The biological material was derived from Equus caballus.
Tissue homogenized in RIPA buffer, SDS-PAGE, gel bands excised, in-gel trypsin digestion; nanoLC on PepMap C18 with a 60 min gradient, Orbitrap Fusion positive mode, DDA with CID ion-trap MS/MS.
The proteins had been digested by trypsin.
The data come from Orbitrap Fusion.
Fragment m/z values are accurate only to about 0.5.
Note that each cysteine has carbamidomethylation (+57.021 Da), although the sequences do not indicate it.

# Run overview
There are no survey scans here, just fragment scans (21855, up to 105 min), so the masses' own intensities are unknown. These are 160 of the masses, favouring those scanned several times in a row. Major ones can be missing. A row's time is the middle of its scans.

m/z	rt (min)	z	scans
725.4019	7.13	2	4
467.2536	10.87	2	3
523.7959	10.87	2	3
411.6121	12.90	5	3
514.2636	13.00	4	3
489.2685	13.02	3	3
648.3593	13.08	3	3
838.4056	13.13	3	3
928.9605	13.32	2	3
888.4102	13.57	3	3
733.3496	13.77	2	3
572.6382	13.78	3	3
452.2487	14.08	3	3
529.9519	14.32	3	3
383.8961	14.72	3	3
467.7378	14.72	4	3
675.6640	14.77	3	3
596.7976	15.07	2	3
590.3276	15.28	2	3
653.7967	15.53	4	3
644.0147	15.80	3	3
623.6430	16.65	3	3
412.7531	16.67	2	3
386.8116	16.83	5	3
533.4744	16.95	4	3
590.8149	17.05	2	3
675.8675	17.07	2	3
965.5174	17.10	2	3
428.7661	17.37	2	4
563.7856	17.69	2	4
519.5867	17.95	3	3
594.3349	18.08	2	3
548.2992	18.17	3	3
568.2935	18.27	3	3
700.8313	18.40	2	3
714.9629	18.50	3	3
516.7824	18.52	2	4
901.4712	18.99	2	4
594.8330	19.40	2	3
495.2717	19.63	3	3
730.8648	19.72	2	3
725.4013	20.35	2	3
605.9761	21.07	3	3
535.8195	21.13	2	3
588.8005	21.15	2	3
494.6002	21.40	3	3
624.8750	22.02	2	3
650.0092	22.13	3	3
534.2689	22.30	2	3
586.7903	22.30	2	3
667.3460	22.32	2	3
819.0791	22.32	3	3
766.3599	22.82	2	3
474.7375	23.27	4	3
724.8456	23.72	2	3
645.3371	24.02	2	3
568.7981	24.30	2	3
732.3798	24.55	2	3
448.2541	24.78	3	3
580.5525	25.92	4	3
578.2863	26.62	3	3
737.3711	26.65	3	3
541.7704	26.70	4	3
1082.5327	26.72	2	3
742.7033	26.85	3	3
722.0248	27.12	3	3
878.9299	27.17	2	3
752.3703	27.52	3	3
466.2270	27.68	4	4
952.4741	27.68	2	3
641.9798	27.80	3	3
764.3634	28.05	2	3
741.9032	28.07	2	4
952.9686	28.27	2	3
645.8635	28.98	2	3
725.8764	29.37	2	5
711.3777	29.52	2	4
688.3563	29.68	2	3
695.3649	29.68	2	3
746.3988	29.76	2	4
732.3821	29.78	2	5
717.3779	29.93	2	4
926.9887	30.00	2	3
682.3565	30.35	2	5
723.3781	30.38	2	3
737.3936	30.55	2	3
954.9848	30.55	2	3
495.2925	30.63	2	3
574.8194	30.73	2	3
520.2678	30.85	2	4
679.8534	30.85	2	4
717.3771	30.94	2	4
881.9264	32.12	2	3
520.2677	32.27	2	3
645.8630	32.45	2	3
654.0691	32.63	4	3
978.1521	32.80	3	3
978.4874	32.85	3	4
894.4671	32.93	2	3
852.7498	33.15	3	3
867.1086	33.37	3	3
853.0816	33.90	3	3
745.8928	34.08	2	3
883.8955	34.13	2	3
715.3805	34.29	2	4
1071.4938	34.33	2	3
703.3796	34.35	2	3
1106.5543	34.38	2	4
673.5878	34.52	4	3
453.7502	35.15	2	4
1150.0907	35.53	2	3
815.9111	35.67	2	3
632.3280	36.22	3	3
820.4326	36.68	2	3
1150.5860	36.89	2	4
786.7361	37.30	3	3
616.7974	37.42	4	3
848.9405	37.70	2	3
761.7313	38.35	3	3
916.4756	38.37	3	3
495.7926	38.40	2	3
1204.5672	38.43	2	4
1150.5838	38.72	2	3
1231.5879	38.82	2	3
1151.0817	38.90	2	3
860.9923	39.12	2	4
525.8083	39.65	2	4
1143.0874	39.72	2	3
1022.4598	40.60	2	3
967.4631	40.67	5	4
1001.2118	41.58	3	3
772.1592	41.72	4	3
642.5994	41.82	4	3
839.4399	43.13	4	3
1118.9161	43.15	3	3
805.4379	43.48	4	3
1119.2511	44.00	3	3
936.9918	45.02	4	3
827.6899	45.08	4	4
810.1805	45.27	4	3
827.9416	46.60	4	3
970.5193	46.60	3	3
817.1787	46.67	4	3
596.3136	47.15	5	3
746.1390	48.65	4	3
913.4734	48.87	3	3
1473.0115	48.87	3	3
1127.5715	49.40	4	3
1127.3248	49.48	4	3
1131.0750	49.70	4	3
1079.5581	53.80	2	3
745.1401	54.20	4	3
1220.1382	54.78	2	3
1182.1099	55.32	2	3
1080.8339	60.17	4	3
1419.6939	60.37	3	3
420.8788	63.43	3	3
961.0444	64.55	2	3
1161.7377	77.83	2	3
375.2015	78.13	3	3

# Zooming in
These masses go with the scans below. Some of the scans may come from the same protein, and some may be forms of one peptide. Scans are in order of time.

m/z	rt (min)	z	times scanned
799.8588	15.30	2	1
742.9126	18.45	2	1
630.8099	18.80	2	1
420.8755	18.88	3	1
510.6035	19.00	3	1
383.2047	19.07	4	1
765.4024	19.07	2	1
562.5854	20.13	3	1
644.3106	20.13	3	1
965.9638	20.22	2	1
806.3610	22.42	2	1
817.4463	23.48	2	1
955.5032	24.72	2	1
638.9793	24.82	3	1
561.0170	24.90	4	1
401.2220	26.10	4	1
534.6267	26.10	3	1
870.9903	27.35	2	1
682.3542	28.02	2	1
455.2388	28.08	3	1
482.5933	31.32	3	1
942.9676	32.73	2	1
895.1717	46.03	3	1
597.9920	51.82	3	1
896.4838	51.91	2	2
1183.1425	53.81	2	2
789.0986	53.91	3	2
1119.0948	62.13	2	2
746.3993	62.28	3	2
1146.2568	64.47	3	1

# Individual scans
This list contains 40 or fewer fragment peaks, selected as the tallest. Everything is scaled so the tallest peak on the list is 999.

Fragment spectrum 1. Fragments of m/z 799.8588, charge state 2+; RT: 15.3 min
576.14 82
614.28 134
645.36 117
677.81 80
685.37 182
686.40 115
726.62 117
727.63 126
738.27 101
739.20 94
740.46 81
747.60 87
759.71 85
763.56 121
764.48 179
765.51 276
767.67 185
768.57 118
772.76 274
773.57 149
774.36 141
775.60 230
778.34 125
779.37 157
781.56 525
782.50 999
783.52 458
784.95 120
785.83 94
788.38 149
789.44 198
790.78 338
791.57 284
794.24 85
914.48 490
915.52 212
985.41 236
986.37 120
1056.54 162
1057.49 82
Sequence: CEGPVAAPEASEEPR - highly likely
Peak assignments: 782.50 b8, 914.48 y8, 783.52 b8 13C, 790.78 prec-H2O^2+, 985.41 y9, 915.52 y8 13C, 685.37 b7, 764.48 b8-H2O, 1056.54 y10, 614.28 b6, 986.37 y9 13C, 1057.49 y10 13C

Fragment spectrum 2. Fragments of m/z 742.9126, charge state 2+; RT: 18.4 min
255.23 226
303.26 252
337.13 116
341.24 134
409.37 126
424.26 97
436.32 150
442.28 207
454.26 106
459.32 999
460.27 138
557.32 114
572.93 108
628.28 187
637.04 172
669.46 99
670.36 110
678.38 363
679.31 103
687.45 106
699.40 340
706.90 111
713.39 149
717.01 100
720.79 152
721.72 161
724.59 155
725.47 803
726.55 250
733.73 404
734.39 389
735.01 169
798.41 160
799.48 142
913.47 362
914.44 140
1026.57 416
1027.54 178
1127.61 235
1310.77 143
Sequence: LVQTLNELDRQR - almost certain
Peak assignments: 459.32 y3, 1026.57 b9, 733.73 prec-H2O^2+, 913.47 y7-NH3, 303.26 y2, 1127.61 y9-NH3, 442.28 b4, 1027.54 b9 13C, 637.04 y10^2+, 798.41 b7 or y6-H2O, 1310.77 b11, 914.44 y7-NH3 13C, 460.27 y3 13C, 341.24 b3, 557.32 y4-NH3, 670.36 y5-NH3, 572.93 y9^2+, 687.45 y5, 669.46 b6, 424.26 b4-H2O

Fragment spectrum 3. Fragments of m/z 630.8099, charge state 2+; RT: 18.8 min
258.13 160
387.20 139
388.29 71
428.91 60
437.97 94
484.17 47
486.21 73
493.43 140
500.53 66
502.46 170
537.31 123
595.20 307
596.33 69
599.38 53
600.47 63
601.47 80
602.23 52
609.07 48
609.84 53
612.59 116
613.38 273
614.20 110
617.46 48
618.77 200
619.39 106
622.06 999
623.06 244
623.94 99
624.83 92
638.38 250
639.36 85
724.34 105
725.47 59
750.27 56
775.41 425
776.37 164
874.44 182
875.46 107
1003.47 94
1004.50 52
Sequence: AWEVHTSFQR - almost certain
Peak assignments: 622.06 prec-H2O^2+, 775.41 y6, 595.20 y9^2+, 638.38 y5, 874.44 y7, 502.46 y8^2+, 776.37 y6 13C, 258.13 b2, 493.43 y8-H2O^2+, 387.20 b3, 537.31 y4, 875.46 y7 13C, 724.34 b6, 437.97 y7^2+, 1003.47 y8, 639.36 y5 13C, 486.21 b4, 428.91 y7-H2O^2+, 725.47 b6 13C, 1004.50 y8 13C

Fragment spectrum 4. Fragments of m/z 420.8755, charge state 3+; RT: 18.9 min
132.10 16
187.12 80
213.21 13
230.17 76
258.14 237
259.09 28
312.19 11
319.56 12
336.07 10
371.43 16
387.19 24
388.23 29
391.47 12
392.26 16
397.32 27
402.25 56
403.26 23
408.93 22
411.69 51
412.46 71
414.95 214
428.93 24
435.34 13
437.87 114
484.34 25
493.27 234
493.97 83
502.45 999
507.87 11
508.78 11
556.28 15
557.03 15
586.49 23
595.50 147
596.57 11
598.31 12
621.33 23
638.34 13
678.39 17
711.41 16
The same neutral mass as scan 3, in a different charge state and at about the same time. Recurring here: scan 3's b2, b3, y7^2+, y8^2+ and y9^2+.
Sequence: AWEVHTSFQR - almost certain
Peak assignments: 502.45 y8^2+, 258.14 b2, 493.27 y8-H2O^2+, 414.95 prec-H2O^3+, 595.50 y9^2+, 437.87 y7^2+, 230.17 a2, 388.23 y6^2+, 387.19 b3, 428.93 y7-H2O^2+, 621.33 y5-NH3, 586.49 y9-H2O^2+

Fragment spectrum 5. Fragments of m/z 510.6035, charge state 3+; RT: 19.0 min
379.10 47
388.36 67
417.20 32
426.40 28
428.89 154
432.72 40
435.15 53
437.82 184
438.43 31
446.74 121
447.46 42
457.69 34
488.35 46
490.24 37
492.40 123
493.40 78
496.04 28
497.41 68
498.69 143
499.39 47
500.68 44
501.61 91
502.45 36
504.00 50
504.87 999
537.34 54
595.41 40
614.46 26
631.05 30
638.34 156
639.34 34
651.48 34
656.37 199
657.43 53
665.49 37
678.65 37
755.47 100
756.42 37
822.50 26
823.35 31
Against scan 3, this peptide measures about 269.18 Da heavier. Shared peaks include that scan's y4, y5 and y9^2+. Shifted by that mass: scan 3's b3 to 656.37 (b5 here), b4 to 755.47 (b6 here).
Sequence: IRAWEVHTSFQR - almost certain
Peak assignments: 504.87 prec-H2O^3+, 656.37 b5, 437.82 y7^2+ or b7-H2O^2+, 638.34 y5, 428.89 y7-H2O^2+, 446.74 b7^2+, 755.47 b6, 388.36 y6^2+, 537.34 y4, 657.43 b5 13C, 595.41 y9^2+, 756.42 b6 13C

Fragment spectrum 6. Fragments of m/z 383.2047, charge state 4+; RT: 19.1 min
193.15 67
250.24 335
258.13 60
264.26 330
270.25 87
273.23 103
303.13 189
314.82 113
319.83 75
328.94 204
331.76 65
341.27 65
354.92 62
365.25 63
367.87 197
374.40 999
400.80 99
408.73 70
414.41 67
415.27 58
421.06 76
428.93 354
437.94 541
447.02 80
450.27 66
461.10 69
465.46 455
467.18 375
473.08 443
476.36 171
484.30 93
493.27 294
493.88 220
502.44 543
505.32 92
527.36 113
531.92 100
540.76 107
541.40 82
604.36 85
Relative to scan 3, the neutral mass is about 269.18 Da heavier. Shared peaks include that scan's y7^2+ and y8^2+. Shifted by that mass: scan 3's b2 to 527.36 (b4 here).
Sequence: IRAWEVHTSFQR - almost certain
Peak assignments: 502.44 y8^2+, 437.94 y7^2+, 473.08 y11^3+, 264.26 b4^2+, 328.94 b5^2+, 303.13 y2, 527.36 b4, 540.76 b9^2+, 531.92 b9-H2O^2+, 270.25 b2, 447.02 b7^2+, 421.06 y10^3+, 450.27 y3, 341.27 b3

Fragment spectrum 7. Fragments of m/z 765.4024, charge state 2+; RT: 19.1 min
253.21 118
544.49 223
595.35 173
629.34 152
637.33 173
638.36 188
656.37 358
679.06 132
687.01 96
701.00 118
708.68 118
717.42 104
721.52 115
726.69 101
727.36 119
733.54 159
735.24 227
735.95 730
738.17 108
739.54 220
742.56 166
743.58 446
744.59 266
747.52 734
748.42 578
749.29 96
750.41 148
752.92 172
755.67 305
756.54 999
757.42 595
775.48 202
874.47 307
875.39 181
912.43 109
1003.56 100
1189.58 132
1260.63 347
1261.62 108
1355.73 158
Against scan 3, this peptide measures about 269.18 Da heavier. The peaks in common include scan 3's y6, y7, y8 and y9^2+. Shifted by that mass: that scan's b3 to 656.37 (b5 here).
Sequence: IRAWEVHTSFQR - almost certain
Peak assignments: 756.54 prec-H2O^2+, 656.37 b5, 1260.63 y10, 874.47 y7, 775.48 y6, 638.36 y5 or b5-H2O, 875.39 y7 13C, 595.35 y9^2+, 1355.73 b11, 1189.58 y9, 253.21 b2-NH3, 1261.62 y10 13C, 1003.56 y8

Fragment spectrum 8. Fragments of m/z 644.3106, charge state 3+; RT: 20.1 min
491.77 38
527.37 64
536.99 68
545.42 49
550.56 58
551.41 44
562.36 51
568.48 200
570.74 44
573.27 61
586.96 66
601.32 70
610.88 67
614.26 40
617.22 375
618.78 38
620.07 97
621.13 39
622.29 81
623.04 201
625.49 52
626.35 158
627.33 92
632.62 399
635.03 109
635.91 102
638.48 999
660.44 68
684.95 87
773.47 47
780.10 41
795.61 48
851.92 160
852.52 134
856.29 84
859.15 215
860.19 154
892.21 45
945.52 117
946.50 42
Sequence: EVSM[Oxidation]DDHKLSLDELQR - highly likely
Peak assignments: 638.48 prec-H2O^3+, 568.48 y14^3+, 851.92 y14^2+, 620.07 y10^2+, 684.95 b12-H2O^2+, 660.44 y5, 545.42 y4, 773.47 y6

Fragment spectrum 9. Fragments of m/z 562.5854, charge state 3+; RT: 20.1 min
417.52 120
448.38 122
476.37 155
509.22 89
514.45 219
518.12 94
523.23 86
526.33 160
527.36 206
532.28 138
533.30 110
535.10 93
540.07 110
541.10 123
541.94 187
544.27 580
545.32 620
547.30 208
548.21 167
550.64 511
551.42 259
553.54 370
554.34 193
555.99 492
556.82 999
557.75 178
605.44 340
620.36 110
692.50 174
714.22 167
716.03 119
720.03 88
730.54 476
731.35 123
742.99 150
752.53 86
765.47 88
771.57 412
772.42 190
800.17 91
Sequence: SGGTCHFSSCPLFTK - almost certain
Peak assignments: 556.82 prec-H2O^3+, 771.57 y13^2+, 605.44 y5, 692.50 y11^2+, 742.99 y12^2+, 541.10 b10^2+, 800.17 y14^2+, 765.47 y6, 720.03 b13^2+

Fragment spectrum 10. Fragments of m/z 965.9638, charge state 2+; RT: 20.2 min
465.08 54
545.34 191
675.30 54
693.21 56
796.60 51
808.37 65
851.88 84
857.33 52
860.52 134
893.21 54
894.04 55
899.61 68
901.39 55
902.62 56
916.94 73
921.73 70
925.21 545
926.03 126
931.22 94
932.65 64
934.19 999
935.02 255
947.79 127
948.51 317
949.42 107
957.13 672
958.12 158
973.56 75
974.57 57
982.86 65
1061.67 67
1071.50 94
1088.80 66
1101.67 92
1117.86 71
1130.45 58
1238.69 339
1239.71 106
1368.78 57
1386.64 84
Sequence: EVSM[Oxidation]DDHKLSLDELQR - almost certain
Peak assignments: 957.13 prec-H2O^2+, 1238.69 y10, 545.34 y4, 860.52 y7, 1239.71 y10 13C, 1071.50 b9, 1101.67 y9, 1386.64 b12, 851.88 y14^2+, 973.56 y8, 808.37 y13^2+, 1130.45 a10, 1368.78 b12-H2O, 974.57 y8 13C, 693.21 b6, 901.39 y15^2+, 675.30 b6-H2O

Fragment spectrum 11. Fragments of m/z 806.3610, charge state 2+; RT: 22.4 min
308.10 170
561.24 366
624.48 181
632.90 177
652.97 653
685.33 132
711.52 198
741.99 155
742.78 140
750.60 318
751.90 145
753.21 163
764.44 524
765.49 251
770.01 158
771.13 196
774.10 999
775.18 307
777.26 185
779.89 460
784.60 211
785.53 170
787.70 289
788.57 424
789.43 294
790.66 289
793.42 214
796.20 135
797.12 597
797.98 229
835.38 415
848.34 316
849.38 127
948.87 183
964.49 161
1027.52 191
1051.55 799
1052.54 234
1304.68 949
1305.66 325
Sequence: M[Oxidation]CPGVSEAPELYSR - highly likely
Peak assignments: 1304.68 y12, 1051.55 y9, 652.97 y12^2+, 797.12 prec-H2O^2+, 764.44 y6, 835.38 y7, 561.24 b5, 1305.66 y12 13C, 848.34 b8, 765.49 y6 13C, 1052.54 y9 13C, 777.26 b7, 308.10 b2, 964.49 y8, 849.38 b8 13C

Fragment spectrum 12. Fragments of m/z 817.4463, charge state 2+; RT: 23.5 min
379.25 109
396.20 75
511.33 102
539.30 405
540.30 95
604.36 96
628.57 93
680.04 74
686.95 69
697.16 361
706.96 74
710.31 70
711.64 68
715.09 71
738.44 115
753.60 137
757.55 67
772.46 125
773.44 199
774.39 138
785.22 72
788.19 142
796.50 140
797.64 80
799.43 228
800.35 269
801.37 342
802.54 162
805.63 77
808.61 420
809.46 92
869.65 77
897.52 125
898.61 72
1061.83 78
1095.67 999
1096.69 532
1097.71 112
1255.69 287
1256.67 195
Sequence: AGLHCPTPQVIATIR - almost certain
Peak assignments: 1095.67 y10, 1096.69 y10 13C, 808.61 prec-H2O^2+, 539.30 b5, 697.16 y12^2+, 1255.69 y11, 1256.67 y11 13C, 753.60 y13^2+, 897.52 y8, 379.25 b4, 511.33 a5, 540.30 b5 13C, 628.57 y11^2+, 898.61 y8 13C

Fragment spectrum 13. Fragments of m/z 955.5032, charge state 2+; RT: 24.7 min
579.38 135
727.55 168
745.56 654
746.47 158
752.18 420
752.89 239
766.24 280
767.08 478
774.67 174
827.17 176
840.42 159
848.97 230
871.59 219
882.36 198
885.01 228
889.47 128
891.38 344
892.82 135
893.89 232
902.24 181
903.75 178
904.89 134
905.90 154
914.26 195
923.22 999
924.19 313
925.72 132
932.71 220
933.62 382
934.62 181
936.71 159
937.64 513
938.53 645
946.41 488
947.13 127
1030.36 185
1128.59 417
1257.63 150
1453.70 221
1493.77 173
Sequence: LKTNPVEGLSGNPADLER - highly likely
Peak assignments: 946.41 prec-H2O^2+, 1128.59 y11, 1453.70 y14, 871.59 y8, 1493.77 b15, 727.55 y14^2+, 1257.63 y12

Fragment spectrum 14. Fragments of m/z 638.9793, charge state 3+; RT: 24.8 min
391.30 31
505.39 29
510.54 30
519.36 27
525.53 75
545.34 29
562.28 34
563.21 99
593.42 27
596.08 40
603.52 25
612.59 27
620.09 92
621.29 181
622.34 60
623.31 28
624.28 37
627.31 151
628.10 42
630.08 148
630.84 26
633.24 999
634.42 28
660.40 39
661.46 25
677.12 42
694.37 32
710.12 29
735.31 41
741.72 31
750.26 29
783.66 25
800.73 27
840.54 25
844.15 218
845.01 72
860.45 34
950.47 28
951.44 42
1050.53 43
Compared with scan 8, this peptide measures about 15.99 Da lighter. Shared peaks include that scan's y4, y5 and y10^2+. Shifted by that mass, divided by the ion's charge: that scan's y14^2+ to 844.15.
Sequence: EVSMDDHKLSLDELQR - almost certain
Peak assignments: 633.24 prec-H2O^3+, 844.15 y14^2+, 620.09 y10^2+, 660.40 y5, 860.45 y7, 562.28 b5, 545.34 y4

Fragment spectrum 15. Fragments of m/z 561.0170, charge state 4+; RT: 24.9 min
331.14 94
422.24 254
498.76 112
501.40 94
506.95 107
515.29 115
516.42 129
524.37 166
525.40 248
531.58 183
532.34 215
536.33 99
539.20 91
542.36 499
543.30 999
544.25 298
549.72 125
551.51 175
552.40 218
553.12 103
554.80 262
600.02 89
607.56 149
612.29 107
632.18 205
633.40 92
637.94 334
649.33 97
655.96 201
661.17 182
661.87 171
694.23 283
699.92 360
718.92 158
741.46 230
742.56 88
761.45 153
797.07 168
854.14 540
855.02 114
Sequence: SGDAIDQIHAHYGGVANLCSR - highly likely
Peak assignments: 854.14 b17^2+, 699.92 y19^3+, 637.94 y17^3+, 422.24 y3, 797.07 b16^2+, 761.45 b15^2+, 649.33 y5, 331.14 b4

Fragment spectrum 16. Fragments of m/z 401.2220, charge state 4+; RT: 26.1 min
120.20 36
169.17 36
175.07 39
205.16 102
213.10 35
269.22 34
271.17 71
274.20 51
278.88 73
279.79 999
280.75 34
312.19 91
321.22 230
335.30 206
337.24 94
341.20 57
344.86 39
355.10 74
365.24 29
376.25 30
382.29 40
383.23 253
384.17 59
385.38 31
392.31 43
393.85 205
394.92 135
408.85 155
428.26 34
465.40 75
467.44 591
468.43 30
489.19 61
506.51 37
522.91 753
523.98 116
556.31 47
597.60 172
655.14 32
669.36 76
Sequence: HRDFLFIDINRR - almost certain
Peak assignments: 279.79 y4^2+, 522.91 b8^2+, 467.44 y7^2+, 335.30 b5^2+, 393.85 y6^2+, 597.60 y9^2+, 408.85 b6^2+, 205.16 b3^2+, 337.24 y5^2+, 312.19 y7^3+, 669.36 b5, 465.40 b7^2+, 556.31 b4, 175.07 y1, 120.20 imm. F, 428.26 y3-NH3

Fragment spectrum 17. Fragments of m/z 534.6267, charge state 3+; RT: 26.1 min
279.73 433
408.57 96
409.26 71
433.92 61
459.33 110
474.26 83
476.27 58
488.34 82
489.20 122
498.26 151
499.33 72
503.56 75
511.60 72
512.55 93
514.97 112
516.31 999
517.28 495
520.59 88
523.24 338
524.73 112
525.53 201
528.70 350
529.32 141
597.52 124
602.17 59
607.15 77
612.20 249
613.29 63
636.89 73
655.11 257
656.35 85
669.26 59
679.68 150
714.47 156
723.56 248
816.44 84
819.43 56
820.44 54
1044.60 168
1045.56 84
The same neutral mass as scan 16, at another charge and at about the same time. The peaks in common include scan 16's b5, b6^2+, b8^2+, y4^2+ and y9^2+.
Sequence: HRDFLFIDINRR - almost certain
Peak assignments: 279.73 y4^2+, 528.70 prec-H2O^3+, 523.24 b8^2+, 655.11 y10^2+, 1044.60 b8, 714.47 b11^2+, 597.52 y9^2+, 489.20 y11^3+, 514.97 y8-H2O^2+, 408.57 b6^2+, 1045.56 b8 13C, 816.44 b6, 409.26 b3, 669.26 b5

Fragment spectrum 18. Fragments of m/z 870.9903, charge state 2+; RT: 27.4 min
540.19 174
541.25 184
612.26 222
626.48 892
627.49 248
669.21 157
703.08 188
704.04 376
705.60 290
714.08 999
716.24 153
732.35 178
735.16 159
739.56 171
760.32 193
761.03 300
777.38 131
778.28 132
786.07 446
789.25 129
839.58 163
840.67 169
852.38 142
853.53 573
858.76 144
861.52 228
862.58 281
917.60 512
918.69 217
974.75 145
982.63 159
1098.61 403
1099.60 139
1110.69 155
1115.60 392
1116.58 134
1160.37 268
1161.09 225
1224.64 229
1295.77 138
Sequence: AVFQANQENIPILKR - almost certain
Peak assignments: 626.48 y5, 853.53 y7, 786.07 y13^2+, 1115.60 b10, 627.49 y5 13C, 1224.64 y10, 739.56 y6, 982.63 y8, 1110.69 y9, 1295.77 y11, 1116.58 b10 13C

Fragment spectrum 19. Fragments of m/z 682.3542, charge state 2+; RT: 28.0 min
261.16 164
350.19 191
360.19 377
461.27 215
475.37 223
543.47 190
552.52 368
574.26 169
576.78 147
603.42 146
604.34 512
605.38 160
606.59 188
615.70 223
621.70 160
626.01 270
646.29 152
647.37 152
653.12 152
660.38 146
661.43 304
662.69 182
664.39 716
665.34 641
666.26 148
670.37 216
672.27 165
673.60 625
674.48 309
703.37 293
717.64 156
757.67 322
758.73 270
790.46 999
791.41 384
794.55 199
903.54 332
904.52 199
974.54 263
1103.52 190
Sequence: LFEALSVEYHR - almost certain
Peak assignments: 790.46 y6, 673.60 prec-H2O^2+, 604.34 y4, 791.41 y6 13C, 552.52 y9^2+, 903.54 y7, 661.43 b6, 703.37 y5, 626.01 y10^2+, 974.54 y8, 475.37 y3, 461.27 b4, 904.52 y7 13C, 543.47 y9-H2O^2+, 1103.52 y9, 574.26 b5, 261.16 b2, 605.38 y4 13C

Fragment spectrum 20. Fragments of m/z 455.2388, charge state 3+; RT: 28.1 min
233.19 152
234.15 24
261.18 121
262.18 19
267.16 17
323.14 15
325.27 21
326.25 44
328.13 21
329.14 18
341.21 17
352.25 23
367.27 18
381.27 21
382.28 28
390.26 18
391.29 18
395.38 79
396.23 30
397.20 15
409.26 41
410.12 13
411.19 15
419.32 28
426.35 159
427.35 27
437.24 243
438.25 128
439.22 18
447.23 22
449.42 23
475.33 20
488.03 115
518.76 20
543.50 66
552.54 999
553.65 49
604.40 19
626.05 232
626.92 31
The same neutral mass as scan 19, at another charge and at about the same time. Recurring here: scan 19's b2, y9^2+ and y10^2+.
Sequence: LFEALSVEYHR - almost certain
Peak assignments: 552.54 y9^2+, 626.05 y10^2+, 233.19 a2, 261.18 b2, 488.03 y8^2+, 352.25 y5^2+

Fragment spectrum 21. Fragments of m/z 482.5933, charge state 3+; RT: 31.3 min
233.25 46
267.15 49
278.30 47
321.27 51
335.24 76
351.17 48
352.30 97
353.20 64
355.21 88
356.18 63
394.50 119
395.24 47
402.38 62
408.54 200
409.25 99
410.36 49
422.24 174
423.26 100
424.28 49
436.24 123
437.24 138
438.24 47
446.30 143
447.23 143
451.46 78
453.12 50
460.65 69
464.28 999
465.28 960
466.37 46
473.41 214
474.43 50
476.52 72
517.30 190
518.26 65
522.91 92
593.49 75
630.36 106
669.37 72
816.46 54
Relative to scan 17, this peptide measures about 156.10 Da lighter. Recurring here: scan 17's b3, b5, b6, b6^2+ and b8^2+.
Sequence: HRDFLFIDINR - almost certain
Peak assignments: 408.54 b6^2+, 517.30 y4, 630.36 y5, 409.25 b3, 522.91 b8^2+, 335.24 b5^2+, 669.37 b5, 518.26 y4 13C, 402.38 y3, 816.46 b6

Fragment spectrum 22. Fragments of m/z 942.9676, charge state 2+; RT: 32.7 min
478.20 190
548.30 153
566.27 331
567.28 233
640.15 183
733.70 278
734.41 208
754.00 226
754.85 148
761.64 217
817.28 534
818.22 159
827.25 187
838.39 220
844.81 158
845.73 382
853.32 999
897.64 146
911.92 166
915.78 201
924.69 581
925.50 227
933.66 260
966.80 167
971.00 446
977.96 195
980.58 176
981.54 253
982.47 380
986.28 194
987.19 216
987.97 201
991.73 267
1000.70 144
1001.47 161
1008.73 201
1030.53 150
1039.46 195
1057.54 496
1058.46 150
Sequence: unidentified

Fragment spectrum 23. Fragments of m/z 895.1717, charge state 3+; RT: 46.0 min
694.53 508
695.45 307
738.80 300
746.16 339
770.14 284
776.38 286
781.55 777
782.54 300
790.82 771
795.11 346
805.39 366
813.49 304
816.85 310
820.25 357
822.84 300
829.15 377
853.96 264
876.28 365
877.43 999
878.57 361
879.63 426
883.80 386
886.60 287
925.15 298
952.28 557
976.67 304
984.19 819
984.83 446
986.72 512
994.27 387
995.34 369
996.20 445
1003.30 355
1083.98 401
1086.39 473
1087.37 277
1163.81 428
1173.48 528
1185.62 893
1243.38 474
Sequence: AQDPTPSETPGGKLPLSILSPVPLLR - highly likely
Peak assignments: 1185.62 y23^2+, 781.55 y7, 952.28 b19^2+, 694.53 y6, 1086.39 y21^2+, 994.27 y19^2+, 738.80 b15^2+, 782.54 y7 13C, 886.60 b18-H2O^2+

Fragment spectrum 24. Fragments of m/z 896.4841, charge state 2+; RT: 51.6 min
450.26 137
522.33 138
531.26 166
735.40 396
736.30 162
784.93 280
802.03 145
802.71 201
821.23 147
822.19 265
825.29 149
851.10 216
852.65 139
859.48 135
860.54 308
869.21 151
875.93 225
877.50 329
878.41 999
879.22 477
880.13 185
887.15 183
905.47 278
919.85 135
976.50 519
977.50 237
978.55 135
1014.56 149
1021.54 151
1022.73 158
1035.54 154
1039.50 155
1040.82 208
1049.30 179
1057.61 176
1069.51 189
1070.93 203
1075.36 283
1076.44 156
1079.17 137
Sequence: STTLSNLVAGLGFDLQR - highly likely
Peak assignments: 976.50 y9, 735.40 y6, 905.47 y8, 977.50 y9 13C, 1057.61 b11, 531.26 y4, 736.30 y6 13C, 1039.50 b11-H2O, 859.48 a9

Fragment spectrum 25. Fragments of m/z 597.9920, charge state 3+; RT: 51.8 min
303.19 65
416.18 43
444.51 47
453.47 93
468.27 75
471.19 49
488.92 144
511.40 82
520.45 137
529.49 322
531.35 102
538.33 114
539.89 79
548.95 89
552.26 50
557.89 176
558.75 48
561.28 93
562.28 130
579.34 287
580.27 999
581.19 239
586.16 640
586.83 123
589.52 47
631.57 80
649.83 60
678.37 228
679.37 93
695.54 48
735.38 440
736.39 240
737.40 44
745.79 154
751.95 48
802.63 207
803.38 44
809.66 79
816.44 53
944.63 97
Sequence: STTLSNLVAGLGFDLQR - almost certain
Peak assignments: 586.16 y11-H2O^2+ or b6-H2O, 735.38 y6, 529.49 b11^2+, 736.39 y6 13C, 678.37 y5, 802.63 y15^2+, 557.89 b12^2+, 745.79 b15^2+, 488.92 y9^2+, 520.45 b11-H2O^2+, 538.33 y10^2+, 531.35 y4, 944.63 b10, 679.37 y5 13C, 453.47 y8^2+, 548.95 b12-H2O^2+, 631.57 b13^2+, 809.66 b16^2+, 303.19 y2, 816.44 b8, 695.54 y13^2+, 751.95 y14^2+, 416.18 y3

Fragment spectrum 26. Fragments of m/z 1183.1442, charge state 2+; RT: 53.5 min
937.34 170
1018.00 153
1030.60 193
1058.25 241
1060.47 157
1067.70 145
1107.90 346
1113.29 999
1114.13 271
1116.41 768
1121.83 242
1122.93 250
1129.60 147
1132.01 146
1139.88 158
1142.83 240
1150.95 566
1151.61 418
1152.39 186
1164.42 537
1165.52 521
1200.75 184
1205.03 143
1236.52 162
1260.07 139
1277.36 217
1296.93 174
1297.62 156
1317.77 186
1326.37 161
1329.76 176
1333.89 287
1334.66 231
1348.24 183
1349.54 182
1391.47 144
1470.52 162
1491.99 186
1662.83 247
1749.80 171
Sequence: KNLIFSPESISTALAM[Oxidation]LSLGTR - about even
Peak assignments: 1662.83 y16, 1030.60 y10-H2O, 1317.77 b12, 1349.54 y13, 1749.80 y17, 1236.52 y12, 1129.60 b10

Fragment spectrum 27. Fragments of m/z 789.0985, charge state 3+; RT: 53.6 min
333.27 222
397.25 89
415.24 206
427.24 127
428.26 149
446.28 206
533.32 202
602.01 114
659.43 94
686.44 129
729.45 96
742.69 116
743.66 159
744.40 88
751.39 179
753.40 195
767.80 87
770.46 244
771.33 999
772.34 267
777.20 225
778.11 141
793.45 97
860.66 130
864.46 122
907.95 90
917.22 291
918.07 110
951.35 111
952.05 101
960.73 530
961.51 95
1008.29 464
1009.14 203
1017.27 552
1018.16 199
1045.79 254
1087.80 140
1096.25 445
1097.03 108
Sequence: KNLIFSPESISTALAM[Oxidation]LSLGTR - highly likely
Peak assignments: 1017.27 b19^2+, 960.73 b18^2+, 1008.29 b19-H2O^2+, 1096.25 b21^2+, 917.22 b17^2+, 1045.79 b20^2+, 333.27 y3, 446.28 y4, 533.32 y5, 751.39 b14^2+, 428.26 y4-H2O, 860.66 b16^2+, 864.46 y8, 793.45 y7, 659.43 b12^2+, 397.25 y7^2+

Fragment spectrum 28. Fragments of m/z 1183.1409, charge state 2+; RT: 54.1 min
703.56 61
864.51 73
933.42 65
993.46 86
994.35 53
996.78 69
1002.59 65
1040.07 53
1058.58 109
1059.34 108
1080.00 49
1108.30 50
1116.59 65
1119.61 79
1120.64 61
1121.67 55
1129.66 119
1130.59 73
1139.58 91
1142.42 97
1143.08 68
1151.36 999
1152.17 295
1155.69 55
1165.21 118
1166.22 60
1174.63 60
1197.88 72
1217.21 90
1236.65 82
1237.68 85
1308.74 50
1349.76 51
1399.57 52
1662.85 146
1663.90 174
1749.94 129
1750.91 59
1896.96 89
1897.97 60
Sequence: KNLIFSPESISTALAM[Oxidation]LSLGTR - highly likely
Peak assignments: 1663.90 y16 13C, 1662.85 y16, 1749.94 y17, 1129.66 b10, 1896.96 y18, 1236.65 y12, 864.51 y8, 1130.59 b10 13C, 703.56 b6, 1897.97 y18 13C, 1750.91 y17 13C, 1349.76 y13

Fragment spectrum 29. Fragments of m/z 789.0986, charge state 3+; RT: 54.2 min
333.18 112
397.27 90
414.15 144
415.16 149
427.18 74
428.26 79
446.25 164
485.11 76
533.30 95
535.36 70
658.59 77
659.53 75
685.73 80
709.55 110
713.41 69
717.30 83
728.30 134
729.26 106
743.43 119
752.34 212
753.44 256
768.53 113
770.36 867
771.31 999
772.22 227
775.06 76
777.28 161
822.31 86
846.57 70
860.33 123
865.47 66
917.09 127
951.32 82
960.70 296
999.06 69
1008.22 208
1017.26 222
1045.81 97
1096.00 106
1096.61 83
The same precursor as scan 27. The peaks in common include scan 27's b18^2+, b19^2+, b20^2+, b21^2+, y3, y4, y5 and y7^2+.
Sequence: KNLIFSPESISTALAM[Oxidation]LSLGTR - highly likely
Peak assignments: 960.70 b18^2+, 1017.26 b19^2+, 1008.22 b19-H2O^2+, 446.25 y4, 917.09 b17^2+, 860.33 b16^2+, 333.18 y3, 1096.00 b21^2+, 1045.81 b20^2+, 533.30 y5, 397.27 y7^2+, 428.26 y4-H2O, 846.57 y8-H2O

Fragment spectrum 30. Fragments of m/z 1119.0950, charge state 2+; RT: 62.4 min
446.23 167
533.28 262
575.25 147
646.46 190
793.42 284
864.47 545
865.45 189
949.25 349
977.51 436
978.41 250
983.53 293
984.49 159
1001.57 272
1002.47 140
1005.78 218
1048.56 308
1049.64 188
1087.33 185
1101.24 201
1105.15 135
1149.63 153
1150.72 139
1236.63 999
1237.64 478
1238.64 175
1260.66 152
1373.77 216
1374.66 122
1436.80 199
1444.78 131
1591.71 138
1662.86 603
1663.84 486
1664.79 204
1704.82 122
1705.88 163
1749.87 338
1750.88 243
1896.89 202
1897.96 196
Relative to scan 28, the neutral mass is about 128.09 Da lighter. The peaks in common include scan 28's y8, y12, y16, y17 and y18. Moved by the same mass: scan 28's b6 to 575.25 (b5 here), b10 to 1001.57 (b9 here).
Sequence: NLIFSPESISTALAM[Oxidation]LSLGTR - almost certain
Peak assignments: 1236.63 y12, 1662.86 y16, 864.47 y8, 1663.84 y16 13C, 1237.64 y12 13C, 977.51 y9, 949.25 y18^2+, 1749.87 y17, 1048.56 y10, 983.53 b9-H2O, 793.42 y7, 1001.57 b9, 533.28 y5, 978.41 y9 13C, 1750.88 y17 13C, 1005.78 y19^2+, 1373.77 b13, 1896.89 y18, 1436.80 y14, 1897.96 y18 13C, 646.46 y6, 865.45 y8 13C, 1049.64 y10 13C, 446.23 y4, 1149.63 y11, 1260.66 b12, 575.25 b5, 1002.47 b9 13C, 1150.72 y11 13C, 1591.71 b15, 1444.78 b14, 1374.66 b13 13C, 1704.82 b16

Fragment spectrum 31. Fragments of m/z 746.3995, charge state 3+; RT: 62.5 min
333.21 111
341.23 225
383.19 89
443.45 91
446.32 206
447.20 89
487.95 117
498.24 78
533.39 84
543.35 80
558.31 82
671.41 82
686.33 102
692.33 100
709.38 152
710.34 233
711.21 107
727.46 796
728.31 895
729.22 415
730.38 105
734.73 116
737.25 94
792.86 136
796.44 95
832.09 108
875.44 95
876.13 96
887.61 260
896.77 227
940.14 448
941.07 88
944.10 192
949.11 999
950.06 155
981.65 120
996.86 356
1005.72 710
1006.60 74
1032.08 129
Same neutral mass as scan 30, in a different charge state and at about the same time. The peaks in common include scan 30's y4, y5, y18^2+ and y19^2+.
Sequence: NLIFSPESISTALAM[Oxidation]LSLGTR - highly likely
Peak assignments: 949.11 y18^2+, 1005.72 y19^2+, 940.14 y18-H2O^2+, 887.61 b17-H2O^2+, 896.77 b17^2+, 341.23 b3, 446.32 y4, 944.10 b18-H2O^2+, 1032.08 b20^2+, 981.65 b19^2+, 333.21 y3, 832.09 y16^2+, 796.44 b15^2+, 875.44 y17^2+, 533.39 y5, 558.31 b5-NH3

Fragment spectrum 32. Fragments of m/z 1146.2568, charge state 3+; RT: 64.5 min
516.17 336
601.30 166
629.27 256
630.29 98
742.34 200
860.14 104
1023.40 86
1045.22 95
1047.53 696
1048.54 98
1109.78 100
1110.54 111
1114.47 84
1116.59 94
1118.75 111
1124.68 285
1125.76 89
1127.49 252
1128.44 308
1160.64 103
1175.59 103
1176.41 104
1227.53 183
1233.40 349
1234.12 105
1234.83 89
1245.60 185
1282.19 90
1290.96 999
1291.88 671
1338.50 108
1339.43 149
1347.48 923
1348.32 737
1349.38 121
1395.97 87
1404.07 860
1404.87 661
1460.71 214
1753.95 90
Sequence: QAADMILLDDN[Deamidated]FASIVTGVEEGRLIFDNLKK - more likely than not
Peak assignments: 1290.96 y23^2+, 1347.48 y24^2+, 1404.07 y25^2+, 1233.40 y22^2+, 1460.71 y26^2+, 1118.75 y20^2+, 860.14 y15^2+ or b16^2+, 1176.41 y21^2+, 1109.78 y20-H2O^2+, 1045.22 y19^2+, 1282.19 y23-H2O^2+

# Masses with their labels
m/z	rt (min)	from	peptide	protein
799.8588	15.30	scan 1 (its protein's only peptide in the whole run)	CEGPVAAPEASEEPR	NOTCH3 (rests on one peptide)
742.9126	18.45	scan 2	LVQTLNELDRQR	Uterine serpin (D5SHI5)
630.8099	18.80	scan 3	AWEVHTSFQR	Uterine serpin (D5SHI5)
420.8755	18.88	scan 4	AWEVHTSFQR	Uterine serpin (D5SHI5)
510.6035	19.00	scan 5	IRAWEVHTSFQR	Uterine serpin (D5SHI5)
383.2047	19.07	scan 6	IRAWEVHTSFQR	Uterine serpin (D5SHI5)
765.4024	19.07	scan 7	IRAWEVHTSFQR	Uterine serpin (D5SHI5)
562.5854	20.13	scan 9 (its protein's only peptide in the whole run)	SGGTCHFSSCPLFTK	Beta-defensin 1 (A0A9E8JWP9) (rests on one peptide)
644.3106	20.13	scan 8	EVSM[Oxidation]DDHKLSLDELQR	ATP1A1
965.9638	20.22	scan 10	EVSM[Oxidation]DDHKLSLDELQR	ATP1A1
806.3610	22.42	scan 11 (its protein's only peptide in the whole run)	M[Oxidation]CPGVSEAPELYSR	MRGPRF (rests on one peptide)
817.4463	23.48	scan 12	AGLHCPTPQVIATIR	Multifunctional fusion protein (F6RMK1)
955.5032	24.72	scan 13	LKTNPVEGLSGNPADLER	ATP2B4
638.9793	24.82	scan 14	EVSMDDHKLSLDELQR	ATP1A1
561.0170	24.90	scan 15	SGDAIDQIHAHYGGVANLCSR	ATP2B4
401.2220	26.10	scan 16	HRDFLFIDINRR	Uterine serpin (D5SHI5)
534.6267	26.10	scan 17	HRDFLFIDINRR	Uterine serpin (D5SHI5)
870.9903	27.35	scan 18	AVFQANQENIPILKR	ATP1A1
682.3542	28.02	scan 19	LFEALSVEYHR	Uterine serpin (D5SHI5)
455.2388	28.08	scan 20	LFEALSVEYHR	Uterine serpin (D5SHI5)
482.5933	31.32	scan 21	HRDFLFIDINR	Uterine serpin (D5SHI5)
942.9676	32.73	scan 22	unassigned	-
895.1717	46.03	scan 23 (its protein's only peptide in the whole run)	AQDPTPSETPGGKLPLSILSPVPLLR	HMOX1 (rests on one peptide)
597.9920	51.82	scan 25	STTLSNLVAGLGFDLQR	Uterine serpin (D5SHI5)
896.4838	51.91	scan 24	STTLSNLVAGLGFDLQR	Uterine serpin (D5SHI5)
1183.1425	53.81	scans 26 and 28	KNLIFSPESISTALAM[Oxidation]LSLGTR	Uterine serpin (D5SHI5)
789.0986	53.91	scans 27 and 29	KNLIFSPESISTALAM[Oxidation]LSLGTR	Uterine serpin (D5SHI5)
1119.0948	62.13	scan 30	NLIFSPESISTALAM[Oxidation]LSLGTR	Uterine serpin (D5SHI5)
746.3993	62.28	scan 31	NLIFSPESISTALAM[Oxidation]LSLGTR	Uterine serpin (D5SHI5)
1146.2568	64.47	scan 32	QAADMILLDDN[Deamidated]FASIVTGVEEGRLIFDNLKK (uncertain)	ATP1A1, if the peptide is right

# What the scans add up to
- Scans 2, 3, 4, 5, 6, 7, 16, 17, 19, 20, 21, 24, 25, 27, 28, 29, 30 and 31: 9 peptides of Uterine serpin (D5SHI5). These scans cover residues 61-134 and 138-149 of its 421 residues. Scan 26 may belong here too.
- Scans 8, 10, 14 and 18: 2 peptides of Sodium/potassium-transporting ATPase subunit alpha-1 (ATP1A1, P18907). These scans cover residues 36-51 and 429-443 of its 1021 residues. Scan 32 may belong here too.
- Scans 13 and 15: 2 peptides of Calcium-transporting ATPase (ATP2B4, A0A9L0R4P2). These scans cover residues 37-75 of its 1170 residues.